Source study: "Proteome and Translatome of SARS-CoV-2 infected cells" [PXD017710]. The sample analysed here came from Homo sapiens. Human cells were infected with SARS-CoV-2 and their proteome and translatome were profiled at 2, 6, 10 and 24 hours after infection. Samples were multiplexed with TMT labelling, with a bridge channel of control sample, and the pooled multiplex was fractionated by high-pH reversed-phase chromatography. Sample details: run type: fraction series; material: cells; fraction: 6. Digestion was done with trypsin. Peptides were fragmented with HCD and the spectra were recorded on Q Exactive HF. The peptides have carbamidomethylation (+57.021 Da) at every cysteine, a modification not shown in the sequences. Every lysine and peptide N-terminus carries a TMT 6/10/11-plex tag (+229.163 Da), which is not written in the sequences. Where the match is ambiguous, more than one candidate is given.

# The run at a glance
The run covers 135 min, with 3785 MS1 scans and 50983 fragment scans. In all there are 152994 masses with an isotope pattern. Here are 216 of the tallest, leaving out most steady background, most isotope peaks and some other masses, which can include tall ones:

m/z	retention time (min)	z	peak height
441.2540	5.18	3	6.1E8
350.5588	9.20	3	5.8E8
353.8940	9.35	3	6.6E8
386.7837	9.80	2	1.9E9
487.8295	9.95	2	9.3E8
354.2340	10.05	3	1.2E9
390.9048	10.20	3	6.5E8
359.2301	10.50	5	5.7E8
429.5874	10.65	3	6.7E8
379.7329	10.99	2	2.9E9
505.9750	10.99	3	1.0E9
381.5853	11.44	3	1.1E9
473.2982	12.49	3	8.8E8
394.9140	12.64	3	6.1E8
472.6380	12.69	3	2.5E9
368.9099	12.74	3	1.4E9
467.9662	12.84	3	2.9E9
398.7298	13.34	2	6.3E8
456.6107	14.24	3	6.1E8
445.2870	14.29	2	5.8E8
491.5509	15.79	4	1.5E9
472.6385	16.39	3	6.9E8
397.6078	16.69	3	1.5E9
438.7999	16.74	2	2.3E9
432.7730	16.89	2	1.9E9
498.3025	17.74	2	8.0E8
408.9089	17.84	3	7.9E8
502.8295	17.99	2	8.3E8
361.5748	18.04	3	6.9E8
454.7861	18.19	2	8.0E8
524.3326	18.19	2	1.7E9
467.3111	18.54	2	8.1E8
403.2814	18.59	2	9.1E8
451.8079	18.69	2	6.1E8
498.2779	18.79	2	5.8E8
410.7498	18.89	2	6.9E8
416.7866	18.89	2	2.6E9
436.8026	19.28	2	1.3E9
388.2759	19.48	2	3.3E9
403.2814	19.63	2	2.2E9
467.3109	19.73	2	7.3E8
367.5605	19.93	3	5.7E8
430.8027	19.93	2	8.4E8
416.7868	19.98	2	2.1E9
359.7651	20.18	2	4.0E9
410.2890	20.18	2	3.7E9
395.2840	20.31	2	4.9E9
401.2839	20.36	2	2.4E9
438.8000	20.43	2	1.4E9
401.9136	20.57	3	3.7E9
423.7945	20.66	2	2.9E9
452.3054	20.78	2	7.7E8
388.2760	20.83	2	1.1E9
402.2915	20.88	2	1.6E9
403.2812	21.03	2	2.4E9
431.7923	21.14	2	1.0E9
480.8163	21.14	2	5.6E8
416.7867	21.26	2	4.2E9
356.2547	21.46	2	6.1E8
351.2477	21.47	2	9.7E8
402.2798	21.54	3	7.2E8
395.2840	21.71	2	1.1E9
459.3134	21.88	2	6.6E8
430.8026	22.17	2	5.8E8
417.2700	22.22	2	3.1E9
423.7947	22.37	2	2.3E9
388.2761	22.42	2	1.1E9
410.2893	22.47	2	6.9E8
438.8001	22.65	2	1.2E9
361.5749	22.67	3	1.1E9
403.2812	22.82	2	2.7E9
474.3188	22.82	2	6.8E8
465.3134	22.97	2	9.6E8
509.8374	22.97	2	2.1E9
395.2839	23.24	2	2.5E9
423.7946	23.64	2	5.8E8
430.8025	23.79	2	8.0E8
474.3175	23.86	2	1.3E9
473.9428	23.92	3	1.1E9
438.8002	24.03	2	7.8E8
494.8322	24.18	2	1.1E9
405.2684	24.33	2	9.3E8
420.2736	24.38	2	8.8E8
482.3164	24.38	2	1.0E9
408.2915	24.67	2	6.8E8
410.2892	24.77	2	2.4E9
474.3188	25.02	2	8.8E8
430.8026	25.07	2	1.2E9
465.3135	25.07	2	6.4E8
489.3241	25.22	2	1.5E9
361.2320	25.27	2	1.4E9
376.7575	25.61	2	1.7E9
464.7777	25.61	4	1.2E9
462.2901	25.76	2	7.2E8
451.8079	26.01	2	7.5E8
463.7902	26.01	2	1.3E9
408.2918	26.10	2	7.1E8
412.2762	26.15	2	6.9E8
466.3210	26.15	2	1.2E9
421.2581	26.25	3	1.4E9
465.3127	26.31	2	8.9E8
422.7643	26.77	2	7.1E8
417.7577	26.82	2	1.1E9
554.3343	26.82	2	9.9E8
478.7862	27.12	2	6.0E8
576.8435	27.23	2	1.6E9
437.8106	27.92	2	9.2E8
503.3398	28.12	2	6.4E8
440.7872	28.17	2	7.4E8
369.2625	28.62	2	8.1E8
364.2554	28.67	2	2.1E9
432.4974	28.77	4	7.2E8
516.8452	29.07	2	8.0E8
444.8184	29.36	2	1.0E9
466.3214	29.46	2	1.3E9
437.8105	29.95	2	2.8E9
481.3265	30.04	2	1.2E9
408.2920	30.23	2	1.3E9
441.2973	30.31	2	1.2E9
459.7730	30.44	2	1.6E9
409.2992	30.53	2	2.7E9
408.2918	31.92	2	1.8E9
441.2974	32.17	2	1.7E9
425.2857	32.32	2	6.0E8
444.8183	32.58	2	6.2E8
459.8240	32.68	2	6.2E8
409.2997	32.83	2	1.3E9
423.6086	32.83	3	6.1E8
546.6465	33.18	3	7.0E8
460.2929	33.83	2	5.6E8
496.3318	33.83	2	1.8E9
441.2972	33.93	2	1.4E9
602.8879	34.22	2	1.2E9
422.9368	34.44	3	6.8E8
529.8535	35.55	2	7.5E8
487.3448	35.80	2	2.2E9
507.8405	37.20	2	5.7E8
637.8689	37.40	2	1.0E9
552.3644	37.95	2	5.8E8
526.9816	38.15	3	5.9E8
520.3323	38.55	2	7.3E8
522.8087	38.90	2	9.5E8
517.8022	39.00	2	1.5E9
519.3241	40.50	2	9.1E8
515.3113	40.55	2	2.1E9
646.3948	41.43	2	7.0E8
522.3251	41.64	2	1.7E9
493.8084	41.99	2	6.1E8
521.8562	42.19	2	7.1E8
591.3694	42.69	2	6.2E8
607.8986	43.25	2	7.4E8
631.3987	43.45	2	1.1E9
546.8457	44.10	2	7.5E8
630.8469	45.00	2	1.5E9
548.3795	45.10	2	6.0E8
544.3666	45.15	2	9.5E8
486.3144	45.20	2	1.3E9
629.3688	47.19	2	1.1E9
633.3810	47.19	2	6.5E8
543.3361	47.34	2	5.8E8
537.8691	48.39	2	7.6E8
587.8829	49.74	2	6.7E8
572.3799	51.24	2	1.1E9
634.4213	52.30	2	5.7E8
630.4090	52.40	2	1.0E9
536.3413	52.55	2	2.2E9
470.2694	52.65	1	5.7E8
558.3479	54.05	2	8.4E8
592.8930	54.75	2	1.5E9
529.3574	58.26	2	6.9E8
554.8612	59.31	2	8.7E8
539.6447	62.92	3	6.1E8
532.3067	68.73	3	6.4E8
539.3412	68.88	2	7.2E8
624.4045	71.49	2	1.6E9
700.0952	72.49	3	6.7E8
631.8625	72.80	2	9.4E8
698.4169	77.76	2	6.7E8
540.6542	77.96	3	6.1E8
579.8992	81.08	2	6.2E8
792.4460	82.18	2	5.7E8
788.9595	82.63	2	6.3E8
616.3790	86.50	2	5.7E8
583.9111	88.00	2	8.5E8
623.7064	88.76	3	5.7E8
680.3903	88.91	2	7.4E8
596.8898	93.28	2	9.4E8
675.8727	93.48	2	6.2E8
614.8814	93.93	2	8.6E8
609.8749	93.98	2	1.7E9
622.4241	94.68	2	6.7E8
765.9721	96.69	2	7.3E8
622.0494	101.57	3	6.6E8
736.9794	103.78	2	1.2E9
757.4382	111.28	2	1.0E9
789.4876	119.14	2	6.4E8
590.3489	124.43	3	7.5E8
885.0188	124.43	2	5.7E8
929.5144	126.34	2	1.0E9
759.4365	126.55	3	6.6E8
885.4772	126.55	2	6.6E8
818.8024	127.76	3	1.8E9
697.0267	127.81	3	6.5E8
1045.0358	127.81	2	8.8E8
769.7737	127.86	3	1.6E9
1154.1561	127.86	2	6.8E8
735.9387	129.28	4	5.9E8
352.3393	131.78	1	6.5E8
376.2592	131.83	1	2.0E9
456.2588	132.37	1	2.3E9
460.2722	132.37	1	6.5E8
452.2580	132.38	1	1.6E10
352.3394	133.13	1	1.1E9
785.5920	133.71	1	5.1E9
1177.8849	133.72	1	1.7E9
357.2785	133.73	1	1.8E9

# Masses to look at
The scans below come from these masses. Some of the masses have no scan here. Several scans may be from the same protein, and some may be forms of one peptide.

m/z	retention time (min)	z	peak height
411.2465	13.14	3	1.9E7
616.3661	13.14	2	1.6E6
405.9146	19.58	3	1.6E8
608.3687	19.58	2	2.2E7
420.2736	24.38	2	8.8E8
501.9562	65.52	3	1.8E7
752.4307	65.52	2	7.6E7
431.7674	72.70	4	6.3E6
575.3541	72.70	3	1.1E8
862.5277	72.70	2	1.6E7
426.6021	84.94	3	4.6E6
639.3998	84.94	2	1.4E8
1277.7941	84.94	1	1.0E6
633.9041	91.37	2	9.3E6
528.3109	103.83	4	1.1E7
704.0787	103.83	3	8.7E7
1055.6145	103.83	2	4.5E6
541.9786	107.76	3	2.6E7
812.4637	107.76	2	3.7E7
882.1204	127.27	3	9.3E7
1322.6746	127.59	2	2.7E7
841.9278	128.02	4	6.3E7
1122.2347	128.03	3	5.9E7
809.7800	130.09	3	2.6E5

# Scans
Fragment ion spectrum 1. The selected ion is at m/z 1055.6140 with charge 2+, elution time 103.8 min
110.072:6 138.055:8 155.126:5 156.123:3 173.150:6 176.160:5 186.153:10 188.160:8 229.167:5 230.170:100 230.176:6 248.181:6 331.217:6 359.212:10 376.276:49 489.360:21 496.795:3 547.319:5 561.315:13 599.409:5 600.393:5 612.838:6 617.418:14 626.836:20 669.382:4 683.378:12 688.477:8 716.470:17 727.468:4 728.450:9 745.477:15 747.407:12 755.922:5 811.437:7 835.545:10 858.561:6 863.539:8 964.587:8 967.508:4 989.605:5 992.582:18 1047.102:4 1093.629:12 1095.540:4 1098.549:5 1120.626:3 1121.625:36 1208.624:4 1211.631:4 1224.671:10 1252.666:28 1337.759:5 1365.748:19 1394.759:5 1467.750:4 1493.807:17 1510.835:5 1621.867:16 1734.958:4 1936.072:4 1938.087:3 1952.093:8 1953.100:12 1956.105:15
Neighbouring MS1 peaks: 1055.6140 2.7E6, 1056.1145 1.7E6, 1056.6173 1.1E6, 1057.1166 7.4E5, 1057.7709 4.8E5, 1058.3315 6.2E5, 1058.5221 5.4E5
Labelled peaks:
ion	m/z
whole tag	230.170
y1	376.276
b5	1121.625
b6	1252.666
y2	489.360
b6++	626.836
b7	1365.748
b4	992.582
b2	716.470
b8	1493.807
b9	1621.867
y4	745.477
y3	617.418
b5++	561.315
b8++	747.407
a5	1093.629
b7++	683.378
a3	835.545
a6	1224.671
b1	359.212
y4-NH3	728.450
a2	688.477
a4	964.587
b3	863.539
b9++	811.437
a1	331.217
y5	858.561
y6	989.605
a7	1337.759
y3-NH3	600.393
y9	1394.759
y3-H2O	599.409
b10	1734.958
y4-H2O	727.468
prec-NH3++	1047.102
Shortlist:
- EKFEEMIQQIK (secure, 99%)

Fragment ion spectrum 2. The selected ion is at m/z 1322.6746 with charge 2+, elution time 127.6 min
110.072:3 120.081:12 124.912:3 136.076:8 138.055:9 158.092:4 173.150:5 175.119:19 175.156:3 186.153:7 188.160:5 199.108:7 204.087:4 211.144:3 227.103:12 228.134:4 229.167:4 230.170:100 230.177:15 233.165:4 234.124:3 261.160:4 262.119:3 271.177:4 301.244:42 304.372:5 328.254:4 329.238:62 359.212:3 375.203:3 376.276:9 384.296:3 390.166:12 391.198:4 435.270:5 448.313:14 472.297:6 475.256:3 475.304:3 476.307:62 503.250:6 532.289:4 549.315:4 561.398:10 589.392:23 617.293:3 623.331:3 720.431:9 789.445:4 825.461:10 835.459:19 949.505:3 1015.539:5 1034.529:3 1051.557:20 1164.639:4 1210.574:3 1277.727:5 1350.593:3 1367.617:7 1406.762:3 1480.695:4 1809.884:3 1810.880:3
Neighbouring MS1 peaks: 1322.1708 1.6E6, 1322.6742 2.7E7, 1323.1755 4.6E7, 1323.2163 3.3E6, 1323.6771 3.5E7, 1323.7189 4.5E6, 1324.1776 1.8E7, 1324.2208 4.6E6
Labelled peaks:
ion	m/z
whole tag	230.170
b2	476.307
b1	329.238
a1	301.244
b3	589.392
y8	1051.557
y1	175.119
b5	835.459
a2	448.313
int(PEY)	390.166
Imm-F	120.081
int(PE)	227.103
a3	561.398
y6	825.461
b4	720.431
Imm-Y	136.076
int(PE-CO)	199.108
b9	1367.617
int(IPEY)	503.250
y10	1277.727
y3	435.270
y9	1164.639
b10	1480.695
int(FI)	261.160
y4	549.315
y4-NH3	532.289
y1-NH3	158.092
int(FI-CO)	233.165
y2-NH3	271.177
int(YLN)	391.198
int(LN)	228.134
y14 13C	1810.880
int(PEYLN)	617.293
y11	1406.762
b6	949.505
int(IP)	211.144
b9-NH3	1350.593
int(LNF)	375.203
y8-NH3	1034.529
int(NF-CO)	234.124
int(NF)	262.119
y14	1809.884
Shortlist:
- VFIMDNCEELIPEYLNFIR (secure, 99%)

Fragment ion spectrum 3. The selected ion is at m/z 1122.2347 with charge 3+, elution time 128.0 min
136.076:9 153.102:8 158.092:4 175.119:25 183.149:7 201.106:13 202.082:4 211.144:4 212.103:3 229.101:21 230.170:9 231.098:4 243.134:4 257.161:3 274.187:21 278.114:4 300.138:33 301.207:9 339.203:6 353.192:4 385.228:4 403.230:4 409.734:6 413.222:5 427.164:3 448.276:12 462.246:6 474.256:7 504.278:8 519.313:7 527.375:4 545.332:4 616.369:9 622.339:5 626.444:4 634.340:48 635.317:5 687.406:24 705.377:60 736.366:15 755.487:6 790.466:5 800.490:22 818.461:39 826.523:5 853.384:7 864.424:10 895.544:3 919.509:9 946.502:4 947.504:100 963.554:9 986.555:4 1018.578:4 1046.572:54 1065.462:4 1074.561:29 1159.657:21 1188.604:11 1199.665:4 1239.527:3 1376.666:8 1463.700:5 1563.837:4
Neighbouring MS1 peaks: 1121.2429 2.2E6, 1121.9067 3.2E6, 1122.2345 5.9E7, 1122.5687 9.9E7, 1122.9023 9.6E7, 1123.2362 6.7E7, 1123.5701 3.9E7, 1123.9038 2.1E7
Labelled peaks:
ion	m/z
b7	947.504
b5	705.377
b8	1046.572
b4	634.340
b6	818.461
int(PMA)	300.138
y9	1074.561
y1	175.119
b9	1159.657
int(PM)	229.101
y2	274.187
y6	736.366
int(PM-CO)	201.106
b2	448.276
y10	1188.604
y7	864.424
whole tag	230.170
b1	301.207
a7	919.509
y4	504.278
y12	1376.666
int(IP-CO)	183.149
b3	519.313
int(PIQ)	339.203
int(IPMA)	413.222
y13	1463.700
a6	790.466
y5	635.317
y1-NH3	158.092
int(LE)	243.134
y3	403.230
a8	1018.578
int(IP)	211.144
int(TE)	231.098
int(NS)	202.082
int(NP)	212.103
y2-NH3	257.161
Shortlist:
- AFADALEVIPMALSENSGMNPIQTMTEVR (secure, 99%)

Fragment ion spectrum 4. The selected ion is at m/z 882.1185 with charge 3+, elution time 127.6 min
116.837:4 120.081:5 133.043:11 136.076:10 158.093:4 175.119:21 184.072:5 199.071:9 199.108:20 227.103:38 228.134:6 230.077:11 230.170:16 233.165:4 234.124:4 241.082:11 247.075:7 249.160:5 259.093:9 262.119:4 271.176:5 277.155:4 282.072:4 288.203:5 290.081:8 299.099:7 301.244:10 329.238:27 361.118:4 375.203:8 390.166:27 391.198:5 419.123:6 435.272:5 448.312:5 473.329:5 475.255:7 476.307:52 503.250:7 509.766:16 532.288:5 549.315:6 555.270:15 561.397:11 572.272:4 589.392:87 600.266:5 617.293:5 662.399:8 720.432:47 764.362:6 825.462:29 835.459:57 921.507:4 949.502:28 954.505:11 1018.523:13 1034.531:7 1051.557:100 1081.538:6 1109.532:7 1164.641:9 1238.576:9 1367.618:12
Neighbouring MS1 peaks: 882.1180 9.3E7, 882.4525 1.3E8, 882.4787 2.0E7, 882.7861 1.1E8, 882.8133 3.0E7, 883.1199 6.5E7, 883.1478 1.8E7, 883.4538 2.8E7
Same neutral mass as scan 2, at another charge and at about the same time. Shared peaks include scan 2's b6, b9, y1, y3, y4, y6, y8 and y9.
Labelled peaks:
ion	m/z
y8	1051.557
b3	589.392
b5	835.459
b2	476.307
b4	720.432
int(PE)	227.103
y6	825.462
b6	949.502
int(PEY)	390.166
b1	329.238
y1	175.119
int(PE-CO)	199.108
whole tag	230.170
b9	1367.618
a3	561.397
Imm-C(cam)	133.043
y7	954.505
int(EE-H2O)	241.082
int(DN)	230.077
a1	301.244
Imm-Y	136.076
int(EE)	259.093
b8	1238.576
y9	1164.641
int(LNF)	375.203
y5	662.399
int(CE)	290.081
b7	1109.532
int(IPEY)	503.250
y8-NH3	1034.531
int(MD)	247.075
int(CEE)	419.123
y4	549.315
int(LN)	228.134
a7	1081.538
int(PEYLNF)	764.362
int(YL-CO)	249.160
Imm-F	120.081
y4-NH3	532.288
int(YLN)	391.198
y2-NH3	271.176
a2	448.312
y3	435.272
int(PEYLN)	617.293
y2	288.203
int(MDN)	361.118
int(NF)	262.119
int(NF-CO)	234.124
y1-NH3	158.093
int(YL)	277.155
a6	921.507
Shortlist:
- VFIMDNCEELIPEYLNFIR (secure, 99%)

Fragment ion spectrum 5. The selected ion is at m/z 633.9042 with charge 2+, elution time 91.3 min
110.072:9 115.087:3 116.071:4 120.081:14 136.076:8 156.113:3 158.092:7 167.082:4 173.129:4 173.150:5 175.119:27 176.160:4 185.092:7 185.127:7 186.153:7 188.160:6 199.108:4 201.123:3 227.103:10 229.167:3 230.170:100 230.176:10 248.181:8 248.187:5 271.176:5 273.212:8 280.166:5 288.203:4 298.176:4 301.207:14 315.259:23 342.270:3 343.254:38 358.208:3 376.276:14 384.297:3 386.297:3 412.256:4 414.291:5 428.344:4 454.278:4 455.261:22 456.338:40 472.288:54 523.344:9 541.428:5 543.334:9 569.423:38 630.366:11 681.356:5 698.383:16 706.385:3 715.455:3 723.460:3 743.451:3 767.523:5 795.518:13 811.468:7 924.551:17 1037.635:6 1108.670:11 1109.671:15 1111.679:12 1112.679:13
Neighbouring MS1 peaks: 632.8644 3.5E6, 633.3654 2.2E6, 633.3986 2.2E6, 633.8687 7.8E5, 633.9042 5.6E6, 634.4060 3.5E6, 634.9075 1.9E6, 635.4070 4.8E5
Labelled peaks:
ion	m/z
whole tag	230.170
y4	472.288
b2	456.338
b3	569.423
b1	343.254
y1	175.119
a1	315.259
y4-NH3	455.261
y8	924.551
y6	698.383
b5	795.518
int(PE)	227.103
y7	811.468
int(PS)	185.092
y1-NH3	158.092
y2-NH3	271.176
int(PSI-H2O)	280.166
y6-NH3	681.356
a5	767.523
a3	541.428
int(SI-CO)	173.129
y4-H2O	454.278
int(PS-H2O)	167.082
a2	428.344
int(PSI)	298.176
y2	288.203
int(PE-CO)	199.108
int(SI)	201.123
y3-NH3	358.208
Shortlist:
- ILLPEPSIR (secure, 99%)

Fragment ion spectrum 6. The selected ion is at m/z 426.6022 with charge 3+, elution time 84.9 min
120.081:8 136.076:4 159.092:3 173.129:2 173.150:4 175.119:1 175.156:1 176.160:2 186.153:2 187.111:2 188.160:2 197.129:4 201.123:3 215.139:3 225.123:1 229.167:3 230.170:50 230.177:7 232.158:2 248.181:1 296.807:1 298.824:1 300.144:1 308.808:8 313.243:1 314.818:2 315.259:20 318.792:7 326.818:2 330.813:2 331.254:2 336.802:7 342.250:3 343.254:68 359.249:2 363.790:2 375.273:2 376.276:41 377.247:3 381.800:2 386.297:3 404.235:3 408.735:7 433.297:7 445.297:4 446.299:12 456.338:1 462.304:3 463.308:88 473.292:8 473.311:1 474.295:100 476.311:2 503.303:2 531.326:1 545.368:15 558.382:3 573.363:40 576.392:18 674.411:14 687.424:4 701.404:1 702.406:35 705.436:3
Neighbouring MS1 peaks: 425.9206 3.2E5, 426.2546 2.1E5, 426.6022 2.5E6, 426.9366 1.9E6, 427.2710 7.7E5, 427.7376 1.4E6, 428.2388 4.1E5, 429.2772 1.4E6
Labelled peaks:
ion	m/z
b2	474.295
y2	463.308
b1	343.254
whole tag	230.170
y1	376.276
b3	573.363
b4	702.406
a1	315.259
y3	576.392
a3	545.368
a4	674.411
a2	446.299
y4-H2O	687.424
y2-H2O	445.297
int(LS)	201.123
y3-H2O	558.382
y4	705.436
int(LS-CO)	173.129
y1-NH3	359.249
y2++	232.158
Shortlist:
- LMVELSK (secure, 99%)

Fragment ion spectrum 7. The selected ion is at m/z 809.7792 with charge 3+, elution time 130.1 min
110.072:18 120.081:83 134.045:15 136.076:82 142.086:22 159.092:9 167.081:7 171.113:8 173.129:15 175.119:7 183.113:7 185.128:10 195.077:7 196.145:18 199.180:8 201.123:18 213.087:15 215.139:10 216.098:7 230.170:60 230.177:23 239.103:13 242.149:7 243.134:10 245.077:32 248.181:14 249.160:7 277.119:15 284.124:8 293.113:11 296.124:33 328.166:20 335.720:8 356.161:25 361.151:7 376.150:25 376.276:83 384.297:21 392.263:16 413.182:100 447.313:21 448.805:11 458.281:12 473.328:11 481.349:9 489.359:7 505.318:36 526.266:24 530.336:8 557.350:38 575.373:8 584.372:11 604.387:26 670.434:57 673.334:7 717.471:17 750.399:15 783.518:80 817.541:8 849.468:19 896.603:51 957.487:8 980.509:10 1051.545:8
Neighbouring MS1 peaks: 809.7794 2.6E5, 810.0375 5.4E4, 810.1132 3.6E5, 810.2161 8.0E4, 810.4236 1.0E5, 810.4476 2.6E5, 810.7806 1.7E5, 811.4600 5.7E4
Labelled peaks:
ion	m/z
Imm-F	120.081
Imm-Y	136.076
b5	783.518
whole tag	230.170
b4	670.434
b6	896.603
b3	557.350
y2-H2O	245.077
y1	134.045
b2	458.281
Shortlist:
- DLVILLYETALLSSGFSLED (probable, 85%)
- none of these (outside chance, 15%)

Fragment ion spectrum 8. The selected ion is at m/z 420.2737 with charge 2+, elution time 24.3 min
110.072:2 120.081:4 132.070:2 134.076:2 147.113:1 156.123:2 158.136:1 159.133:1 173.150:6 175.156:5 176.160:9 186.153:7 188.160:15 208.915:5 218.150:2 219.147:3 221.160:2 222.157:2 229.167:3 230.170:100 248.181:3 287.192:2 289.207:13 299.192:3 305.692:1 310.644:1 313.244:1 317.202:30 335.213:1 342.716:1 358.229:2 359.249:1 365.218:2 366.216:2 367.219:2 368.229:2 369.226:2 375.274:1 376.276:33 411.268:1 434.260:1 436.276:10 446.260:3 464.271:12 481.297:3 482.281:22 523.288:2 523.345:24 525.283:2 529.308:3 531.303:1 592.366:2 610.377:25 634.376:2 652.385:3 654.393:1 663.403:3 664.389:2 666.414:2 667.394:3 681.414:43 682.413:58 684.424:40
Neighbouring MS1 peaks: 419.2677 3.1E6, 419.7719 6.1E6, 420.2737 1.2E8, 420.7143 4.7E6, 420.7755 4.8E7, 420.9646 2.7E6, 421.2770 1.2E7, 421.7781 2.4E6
Labelled peaks: -
Shortlist: unidentified

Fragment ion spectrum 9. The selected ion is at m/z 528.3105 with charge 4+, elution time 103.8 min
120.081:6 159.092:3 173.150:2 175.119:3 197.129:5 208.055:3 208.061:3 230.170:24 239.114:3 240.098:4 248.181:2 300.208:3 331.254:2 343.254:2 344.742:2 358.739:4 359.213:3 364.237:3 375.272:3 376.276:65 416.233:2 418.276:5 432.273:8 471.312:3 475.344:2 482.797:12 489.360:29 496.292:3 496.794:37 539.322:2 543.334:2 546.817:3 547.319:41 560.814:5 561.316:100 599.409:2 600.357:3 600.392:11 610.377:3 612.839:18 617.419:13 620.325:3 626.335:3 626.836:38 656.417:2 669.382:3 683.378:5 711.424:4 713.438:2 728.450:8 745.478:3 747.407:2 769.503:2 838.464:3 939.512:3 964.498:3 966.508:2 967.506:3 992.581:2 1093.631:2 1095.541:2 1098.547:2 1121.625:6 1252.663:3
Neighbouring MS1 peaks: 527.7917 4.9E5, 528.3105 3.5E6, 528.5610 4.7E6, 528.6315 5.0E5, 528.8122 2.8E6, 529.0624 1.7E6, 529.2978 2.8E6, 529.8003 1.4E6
Same neutral mass as scan 1, at another charge and at about the same time. Shared peaks include that scan's b6, b6++, b7++, b8++, y1, y2, y3 and y4.
Labelled peaks:
ion	m/z
b5++	561.316
y1	376.276
b6++	626.836
b4++	496.794
y2	489.360
whole tag	230.170
y3	617.419
y3-NH3	600.392
y4-NH3	728.450
b3++	432.273
b5	1121.625
Imm-F	120.081
b7++	683.378
b2++	358.739
b1	359.213
y4	745.478
b6	1252.663
y3-H2O	599.409
a5	1093.631
b4	992.581
b8++	747.407
Shortlist:
- EKFEEMIQQIK (secure, 99%)

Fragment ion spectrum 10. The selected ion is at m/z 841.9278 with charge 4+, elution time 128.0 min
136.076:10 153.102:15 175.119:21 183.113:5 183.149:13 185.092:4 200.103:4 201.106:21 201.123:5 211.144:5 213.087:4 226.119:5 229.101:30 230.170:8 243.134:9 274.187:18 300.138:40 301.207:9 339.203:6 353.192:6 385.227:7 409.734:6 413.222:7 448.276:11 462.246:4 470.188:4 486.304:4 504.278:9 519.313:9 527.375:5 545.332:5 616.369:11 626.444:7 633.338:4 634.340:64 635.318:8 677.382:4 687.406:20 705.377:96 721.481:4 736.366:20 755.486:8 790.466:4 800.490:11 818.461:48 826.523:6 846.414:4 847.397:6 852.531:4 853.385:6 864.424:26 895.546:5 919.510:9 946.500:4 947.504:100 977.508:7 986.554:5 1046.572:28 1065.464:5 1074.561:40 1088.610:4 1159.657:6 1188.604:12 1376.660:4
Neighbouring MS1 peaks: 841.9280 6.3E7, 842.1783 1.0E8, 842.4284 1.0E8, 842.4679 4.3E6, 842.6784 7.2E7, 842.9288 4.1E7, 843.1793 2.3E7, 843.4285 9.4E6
The same neutral mass as scan 3, at another charge and at about the same time. Shared peaks include scan 3's y2, y4, y5, y6, y7, y9, y10 and y12.
Labelled peaks:
ion	m/z
b7	947.504
b5	705.377
b4	634.340
b6	818.461
y9	1074.561
int(PMA)	300.138
int(PM)	229.101
b8	1046.572
y7	864.424
int(PM-CO)	201.106
y1	175.119
y6	736.366
y2	274.187
int(IP-CO)	183.149
y10	1188.604
b2	448.276
int(LE)	243.134
a7	919.510
y4	504.278
b1	301.207
b3	519.313
y5	635.318
whole tag	230.170
int(IPMA)	413.222
y8	977.508
b9	1159.657
y7-NH3	847.397
int(PIQ)	339.203
int(LS-H2O)	183.113
int(LS)	201.123
int(IP)	211.144
a5	677.382
y12	1376.660
a6	790.466
y7-H2O	846.414
Shortlist:
- AFADALEVIPMALSENSGMNPIQTMTEVR (secure, 99%)

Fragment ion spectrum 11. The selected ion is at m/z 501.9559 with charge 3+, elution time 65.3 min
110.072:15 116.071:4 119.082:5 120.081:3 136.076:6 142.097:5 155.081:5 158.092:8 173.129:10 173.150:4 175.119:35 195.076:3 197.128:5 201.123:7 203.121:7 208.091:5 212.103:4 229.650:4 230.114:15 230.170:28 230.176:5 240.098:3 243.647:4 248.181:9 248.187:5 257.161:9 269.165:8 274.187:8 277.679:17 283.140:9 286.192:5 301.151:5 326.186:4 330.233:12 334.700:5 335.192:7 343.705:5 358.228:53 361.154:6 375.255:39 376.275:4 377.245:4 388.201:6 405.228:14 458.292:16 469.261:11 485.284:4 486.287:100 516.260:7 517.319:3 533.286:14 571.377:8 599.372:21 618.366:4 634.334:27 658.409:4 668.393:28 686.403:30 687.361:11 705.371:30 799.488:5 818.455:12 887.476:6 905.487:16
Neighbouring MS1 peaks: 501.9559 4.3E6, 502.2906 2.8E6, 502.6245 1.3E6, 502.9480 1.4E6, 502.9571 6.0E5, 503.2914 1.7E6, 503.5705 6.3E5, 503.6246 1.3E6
Labelled peaks:
ion	m/z
b2	486.287
b1	358.228
y1	175.119
b4	686.403
y6	705.371
b4-H2O	668.393
whole tag	230.170
y5	634.334
b3	599.372
a2	458.292
y8	905.487
int(TQ)	230.114
y3	405.228
y4	533.286
y7	818.455
a1	330.233
b2-NH3	469.261
y6-H2O	687.361
int(IS-CO)	173.129
y2-NH3	257.161
int(ATQ-H2O)	283.140
y2	274.187
y1-NH3	158.092
a3	571.377
int(IS)	201.123
y4-NH3	516.260
y3-NH3	388.201
y8-H2O	887.476
int(TQM)	361.154
b5	799.488
int(ATQ)	301.151
a4	658.409
int(TQ-H2O)	212.103
Shortlist:
- QQISLATQMVR (secure, 99%)

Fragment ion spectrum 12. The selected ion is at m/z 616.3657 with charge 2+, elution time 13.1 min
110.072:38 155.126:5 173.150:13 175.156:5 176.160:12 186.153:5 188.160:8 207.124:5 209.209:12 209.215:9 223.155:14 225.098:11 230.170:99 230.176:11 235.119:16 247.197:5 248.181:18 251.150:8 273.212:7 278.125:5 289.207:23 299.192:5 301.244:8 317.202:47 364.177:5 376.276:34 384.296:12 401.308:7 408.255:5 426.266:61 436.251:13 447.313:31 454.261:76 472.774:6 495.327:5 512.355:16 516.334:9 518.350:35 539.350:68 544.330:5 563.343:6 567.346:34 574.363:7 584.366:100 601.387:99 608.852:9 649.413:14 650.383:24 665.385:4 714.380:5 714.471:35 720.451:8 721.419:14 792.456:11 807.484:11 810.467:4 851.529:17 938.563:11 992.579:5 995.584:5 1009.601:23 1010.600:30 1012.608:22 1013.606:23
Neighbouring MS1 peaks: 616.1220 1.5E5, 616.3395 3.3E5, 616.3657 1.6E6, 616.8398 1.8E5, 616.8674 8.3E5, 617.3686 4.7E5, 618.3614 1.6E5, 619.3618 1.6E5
Labelled peaks:
ion	m/z
prec-CH4SO++	584.366
whole tag	230.170
y4-CH4SO	601.387
b2	454.261
a3	539.350
a2	426.266
b1	317.202
Imm-H	110.072
y5-CH4SO	714.471
y3	518.350
y1	376.276
b3	567.346
y2	447.313
b4-CH4SO	650.383
a1	289.207
y6-CH4SO	851.529
b5-CH4SO	721.419
b2-H2O	436.251
b6-CH4SO	792.456
b4	714.380
y4	665.385
Shortlist:
- SHIM(ox)AAK (secure, 99%)

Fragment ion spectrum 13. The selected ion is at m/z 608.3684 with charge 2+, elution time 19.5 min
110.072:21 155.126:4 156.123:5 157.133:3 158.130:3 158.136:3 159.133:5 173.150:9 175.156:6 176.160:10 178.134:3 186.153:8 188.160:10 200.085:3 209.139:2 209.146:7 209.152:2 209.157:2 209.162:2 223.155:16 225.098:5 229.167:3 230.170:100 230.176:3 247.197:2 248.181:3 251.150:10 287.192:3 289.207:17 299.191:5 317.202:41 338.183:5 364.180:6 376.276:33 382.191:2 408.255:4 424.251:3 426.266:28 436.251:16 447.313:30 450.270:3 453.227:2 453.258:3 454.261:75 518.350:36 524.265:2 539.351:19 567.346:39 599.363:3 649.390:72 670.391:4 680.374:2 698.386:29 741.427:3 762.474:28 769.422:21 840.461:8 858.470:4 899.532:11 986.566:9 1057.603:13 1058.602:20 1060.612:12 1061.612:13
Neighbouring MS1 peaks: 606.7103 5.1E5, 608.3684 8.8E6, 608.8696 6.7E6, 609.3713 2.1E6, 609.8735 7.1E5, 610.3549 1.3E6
Compared with scan 12, this peptide measures about 15.99 Da lighter. Recurring here: scan 12's b1, b2, b3, y1, y2 and y3. Moved by the same mass: that scan's b4 to 698.386, y4 to 649.390.
Labelled peaks:
ion	m/z
whole tag	230.170
b2	454.261
y4	649.390
b1	317.202
b3	567.346
y3	518.350
y1	376.276
y2	447.313
b4	698.386
y5	762.474
a2	426.266
b5	769.422
Imm-H	110.072
a3	539.351
a1	289.207
b2-H2O	436.251
int(HI-CO)	223.155
y6	899.532
int(HI)	251.150
b6	840.461
a4	670.391
prec-H2O++	599.363
a5	741.427
y6++	450.270
int(HIM)	382.191
b4-H2O	680.374
int(HIMA)	453.227
Shortlist:
- SHIMAAK (secure, 99%)

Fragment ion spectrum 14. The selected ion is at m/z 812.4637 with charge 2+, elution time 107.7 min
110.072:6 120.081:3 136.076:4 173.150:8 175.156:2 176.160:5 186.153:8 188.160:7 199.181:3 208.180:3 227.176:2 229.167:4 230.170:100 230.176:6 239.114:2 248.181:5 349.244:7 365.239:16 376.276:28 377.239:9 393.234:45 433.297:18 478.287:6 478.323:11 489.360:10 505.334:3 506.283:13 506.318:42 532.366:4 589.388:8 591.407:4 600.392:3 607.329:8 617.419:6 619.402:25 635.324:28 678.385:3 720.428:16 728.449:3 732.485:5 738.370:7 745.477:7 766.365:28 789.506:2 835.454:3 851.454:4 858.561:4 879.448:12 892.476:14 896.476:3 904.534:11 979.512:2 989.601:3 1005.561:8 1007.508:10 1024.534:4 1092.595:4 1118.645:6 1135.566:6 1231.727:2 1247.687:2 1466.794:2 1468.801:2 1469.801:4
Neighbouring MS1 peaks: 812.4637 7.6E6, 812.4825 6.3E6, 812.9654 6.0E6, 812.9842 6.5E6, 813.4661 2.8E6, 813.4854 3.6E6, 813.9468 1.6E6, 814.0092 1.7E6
Compared with scan 9, the neutral mass is about 486.30 Da lighter. Recurring here: scan 9's y1, y2, y3 and y4. Moved by the same mass: scan 9's b4 to 506.283 (b2 here), b5 to 635.324 (b3 here), b6 to 766.365 (b4 here).
Labelled peaks:
ion	m/z
whole tag	230.170
b3	635.324
b4	766.365
y1	376.276
b2	506.283
b5	879.448
b6	1007.508
y2	489.360
b1	377.239
a3	607.329
a1	349.244
y4	745.477
a4	738.370
b7	1135.566
y7	1118.645
y3	617.419
a2	478.287
y5	858.561
a5	851.454
y4-NH3	728.449
Imm-F	120.081
y3-NH3	600.392
y6	989.601
a6	979.512
y8	1247.687
Shortlist:
- FEEMIQQIK (secure, 99%)
Another precursor seems to contribute: YIIIGDMGVGK [z=2] - y2 433.297, b2 506.318, y3 532.366, y4 589.388, b3 619.402, y5 720.428, b4 732.485, b5 789.506, y6 835.454, y7 892.476, b6 904.534, y8 1005.561, b8 1092.595, y10 1231.727

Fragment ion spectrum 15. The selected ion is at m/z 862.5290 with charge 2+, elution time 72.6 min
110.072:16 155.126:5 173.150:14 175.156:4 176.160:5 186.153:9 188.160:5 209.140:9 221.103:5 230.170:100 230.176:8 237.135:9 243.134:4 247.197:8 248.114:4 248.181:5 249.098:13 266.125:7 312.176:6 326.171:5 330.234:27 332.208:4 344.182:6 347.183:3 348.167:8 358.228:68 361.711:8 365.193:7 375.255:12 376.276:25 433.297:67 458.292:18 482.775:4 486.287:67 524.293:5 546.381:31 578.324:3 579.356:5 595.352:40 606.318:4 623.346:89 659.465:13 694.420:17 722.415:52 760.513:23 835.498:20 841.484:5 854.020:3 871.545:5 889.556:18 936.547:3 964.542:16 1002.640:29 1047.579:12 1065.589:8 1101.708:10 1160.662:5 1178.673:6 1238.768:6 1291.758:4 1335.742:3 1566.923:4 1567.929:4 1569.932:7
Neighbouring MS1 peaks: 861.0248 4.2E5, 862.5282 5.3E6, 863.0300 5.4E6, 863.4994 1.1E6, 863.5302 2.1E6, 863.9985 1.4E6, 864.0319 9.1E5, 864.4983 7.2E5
Labelled peaks:
ion	m/z
whole tag	230.170
b3	623.346
b1	358.228
b2	486.287
y2	433.297
b4	722.415
a3	595.352
y3	546.381
y7	1002.640
a1	330.234
y1	376.276
y5	760.513
b5	835.498
y6	889.556
a2	458.292
a4	694.420
b6	964.542
Imm-H	110.072
y4	659.465
b7-H2O	1047.579
y8	1101.708
int(HV)	237.135
int(HV-CO)	209.140
b7	1065.589
int(QHV)	365.193
int(QH)	266.125
b8	1178.673
y9	1238.768
int(IET)	344.182
y6-H2O	871.545
int(IET-H2O)	326.171
b8-H2O	1160.662
b7-H2O++	524.293
b6++	482.775
b3-NH3	606.318
int(IE)	243.134
b9	1291.758
a6	936.547
prec-NH3++	854.020
Shortlist:
- QQHVIETLIGK (secure, 99%)

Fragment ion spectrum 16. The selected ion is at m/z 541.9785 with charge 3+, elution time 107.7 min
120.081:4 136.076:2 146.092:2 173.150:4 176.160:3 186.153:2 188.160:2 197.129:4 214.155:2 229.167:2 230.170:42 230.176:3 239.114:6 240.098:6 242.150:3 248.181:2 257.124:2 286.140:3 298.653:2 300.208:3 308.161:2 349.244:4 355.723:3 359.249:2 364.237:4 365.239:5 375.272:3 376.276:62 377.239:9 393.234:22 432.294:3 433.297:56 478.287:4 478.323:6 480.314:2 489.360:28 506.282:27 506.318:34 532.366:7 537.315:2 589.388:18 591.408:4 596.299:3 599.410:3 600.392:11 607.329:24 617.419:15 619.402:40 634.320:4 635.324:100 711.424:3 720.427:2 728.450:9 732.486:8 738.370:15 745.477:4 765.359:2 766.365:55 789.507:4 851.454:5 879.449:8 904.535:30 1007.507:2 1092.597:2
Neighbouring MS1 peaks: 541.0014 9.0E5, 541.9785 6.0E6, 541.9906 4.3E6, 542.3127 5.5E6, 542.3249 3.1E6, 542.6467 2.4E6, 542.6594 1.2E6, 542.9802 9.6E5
The same neutral mass as scan 14, at another charge and at about the same time. The peaks in common include scan 14's b3, b4, b5, b6, y1, y2, y3 and y4.
Labelled peaks:
ion	m/z
b3	635.324
y1	376.276
b4	766.365
whole tag	230.170
y2	489.360
b2	506.282
a3	607.329
a4	738.370
y3	617.419
y3-NH3	600.392
y4-NH3	728.450
b1	377.239
b5	879.449
a5	851.454
a2	478.287
y4	745.477
a1	349.244
Imm-F	120.081
y3-H2O	599.410
int(IQ)	242.150
b6	1007.507
y1-NH3	359.249
int(IQ-CO)	214.155
int(QQ)	257.124
Shortlist:
- FEEMIQQIK (secure, 99%)
Another precursor seems to contribute: YIIIGDMGVGK [z=3] - y2 433.297, b2 506.318, y3 532.366, y4 589.388, b3 619.402, y5 720.427, b4 732.486, b5 789.507, b6 904.535, b8 1092.597

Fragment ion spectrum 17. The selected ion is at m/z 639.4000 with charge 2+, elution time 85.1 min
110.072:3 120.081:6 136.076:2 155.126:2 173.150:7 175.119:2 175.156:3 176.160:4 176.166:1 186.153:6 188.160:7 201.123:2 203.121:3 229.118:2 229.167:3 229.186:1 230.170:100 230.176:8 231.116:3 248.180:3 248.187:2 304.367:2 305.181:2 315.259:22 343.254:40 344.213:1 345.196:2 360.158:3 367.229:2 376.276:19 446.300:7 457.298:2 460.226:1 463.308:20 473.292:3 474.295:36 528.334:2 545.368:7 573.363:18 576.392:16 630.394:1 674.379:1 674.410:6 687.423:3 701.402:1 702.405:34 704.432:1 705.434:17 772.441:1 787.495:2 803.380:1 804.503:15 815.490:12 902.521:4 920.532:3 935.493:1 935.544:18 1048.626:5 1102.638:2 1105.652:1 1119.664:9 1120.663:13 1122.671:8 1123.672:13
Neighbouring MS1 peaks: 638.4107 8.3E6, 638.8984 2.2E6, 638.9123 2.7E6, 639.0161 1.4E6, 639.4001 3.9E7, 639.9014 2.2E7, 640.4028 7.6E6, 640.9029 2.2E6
The same neutral mass as scan 6, at another charge and at about the same time. Recurring here: scan 6's b1, b2, b3, b4, y1, y2, y3 and y4.
Labelled peaks:
ion	m/z
whole tag	230.170
b1	343.254
b2	474.295
b4	702.405
a1	315.259
y2	463.308
y1	376.276
y6	935.544
b3	573.363
y4	705.434
y3	576.392
y5	804.503
b5	815.490
a3	545.368
a2	446.300
a4	674.410
b6	902.521
y4-H2O	687.423
int(MV-CO)	203.121
int(MVE)	360.158
int(MV)	231.116
a5	787.495
int(VE)	229.118
int(LS)	201.123
y4-H2O++	344.213
prec-H2O++	630.394
Shortlist:
- LMVELSK (secure, 99%)

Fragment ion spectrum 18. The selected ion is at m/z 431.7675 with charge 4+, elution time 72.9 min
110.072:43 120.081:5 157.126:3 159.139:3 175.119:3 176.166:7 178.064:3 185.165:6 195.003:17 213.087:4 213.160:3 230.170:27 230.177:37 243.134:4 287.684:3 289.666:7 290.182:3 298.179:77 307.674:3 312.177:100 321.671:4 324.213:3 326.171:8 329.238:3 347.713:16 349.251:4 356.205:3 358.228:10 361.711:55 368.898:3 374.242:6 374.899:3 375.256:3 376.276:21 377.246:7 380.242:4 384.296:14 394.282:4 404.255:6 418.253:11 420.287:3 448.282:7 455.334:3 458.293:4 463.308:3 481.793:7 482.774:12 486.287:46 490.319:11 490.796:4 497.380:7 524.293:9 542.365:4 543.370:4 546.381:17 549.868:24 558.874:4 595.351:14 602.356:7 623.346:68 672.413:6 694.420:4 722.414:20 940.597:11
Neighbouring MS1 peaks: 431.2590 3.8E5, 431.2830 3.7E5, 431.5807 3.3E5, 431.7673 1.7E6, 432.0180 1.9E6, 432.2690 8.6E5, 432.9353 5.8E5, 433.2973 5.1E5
Same neutral mass as scan 15, at another charge and at about the same time. The peaks in common include that scan's b1, b2, b3, b4, b6++, y1 and y3.
Labelled peaks:
ion	m/z
b3++	312.177
b3	623.346
b4++	361.711
b2	486.287
Imm-H	110.072
whole tag	230.170
y1	376.276
b4	722.414
y3	546.381
a3	595.351
b6++	482.774
b5++	418.253
b1	358.228
b7-H2O++	524.293
int(VI-CO)	185.165
int(IE)	243.134
a4	694.420
a2	458.293
int(VI)	213.160
Shortlist:
- QQHVIETLIGK (secure, 99%)

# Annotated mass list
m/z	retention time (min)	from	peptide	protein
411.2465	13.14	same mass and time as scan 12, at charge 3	SHIM(ox)AAK	CCT5
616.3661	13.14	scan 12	SHIM(ox)AAK	CCT5
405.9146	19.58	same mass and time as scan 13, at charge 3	SHIMAAK	CCT5
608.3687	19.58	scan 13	SHIMAAK	CCT5
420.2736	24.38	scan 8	not assigned	-
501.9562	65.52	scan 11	QQISLATQMVR	CCT5
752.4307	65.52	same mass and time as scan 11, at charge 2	QQISLATQMVR	CCT5
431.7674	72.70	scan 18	QQHVIETLIGK	CCT5
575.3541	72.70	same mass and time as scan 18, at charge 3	QQHVIETLIGK	CCT5
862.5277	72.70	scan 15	QQHVIETLIGK	CCT5
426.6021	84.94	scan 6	LMVELSK	CCT5
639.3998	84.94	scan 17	LMVELSK	CCT5
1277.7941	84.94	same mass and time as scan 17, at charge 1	LMVELSK	CCT5
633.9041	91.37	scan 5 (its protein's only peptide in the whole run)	ILLPEPSIR	GRK2 (rests on one peptide)
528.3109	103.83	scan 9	EKFEEMIQQIK	CCT5
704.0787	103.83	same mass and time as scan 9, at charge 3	EKFEEMIQQIK	CCT5
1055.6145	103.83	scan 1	EKFEEMIQQIK	CCT5
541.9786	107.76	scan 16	FEEMIQQIK	CCT5
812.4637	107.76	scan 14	FEEMIQQIK	CCT5
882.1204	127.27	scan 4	VFIMDNCEELIPEYLNFIR	HSP90AA1
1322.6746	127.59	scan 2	VFIMDNCEELIPEYLNFIR	HSP90AA1
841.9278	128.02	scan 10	AFADALEVIPMALSENSGMNPIQTMTEVR	CCT5
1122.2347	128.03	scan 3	AFADALEVIPMALSENSGMNPIQTMTEVR	CCT5
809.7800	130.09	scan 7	DLVILLYETALLSSGFSLED	HSP90AA1

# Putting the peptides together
- Scans 1, 3, 6, 9, 10, 11, 12, 13, 14, 15, 16, 17 and 18: 7 peptides of T-complex protein 1 subunit epsilon (CCT5, P48643). These scans cover residues 36-42, 90-96, 283-293, 450-478, 503-513 and 515-525 of its 541 residues.
- Scans 2, 4 and 7: 2 peptides of Heat shock protein HSP 90-alpha (HSP90AA1, P07900). These scans cover residues 368-386 and 661-680 of its 732 residues.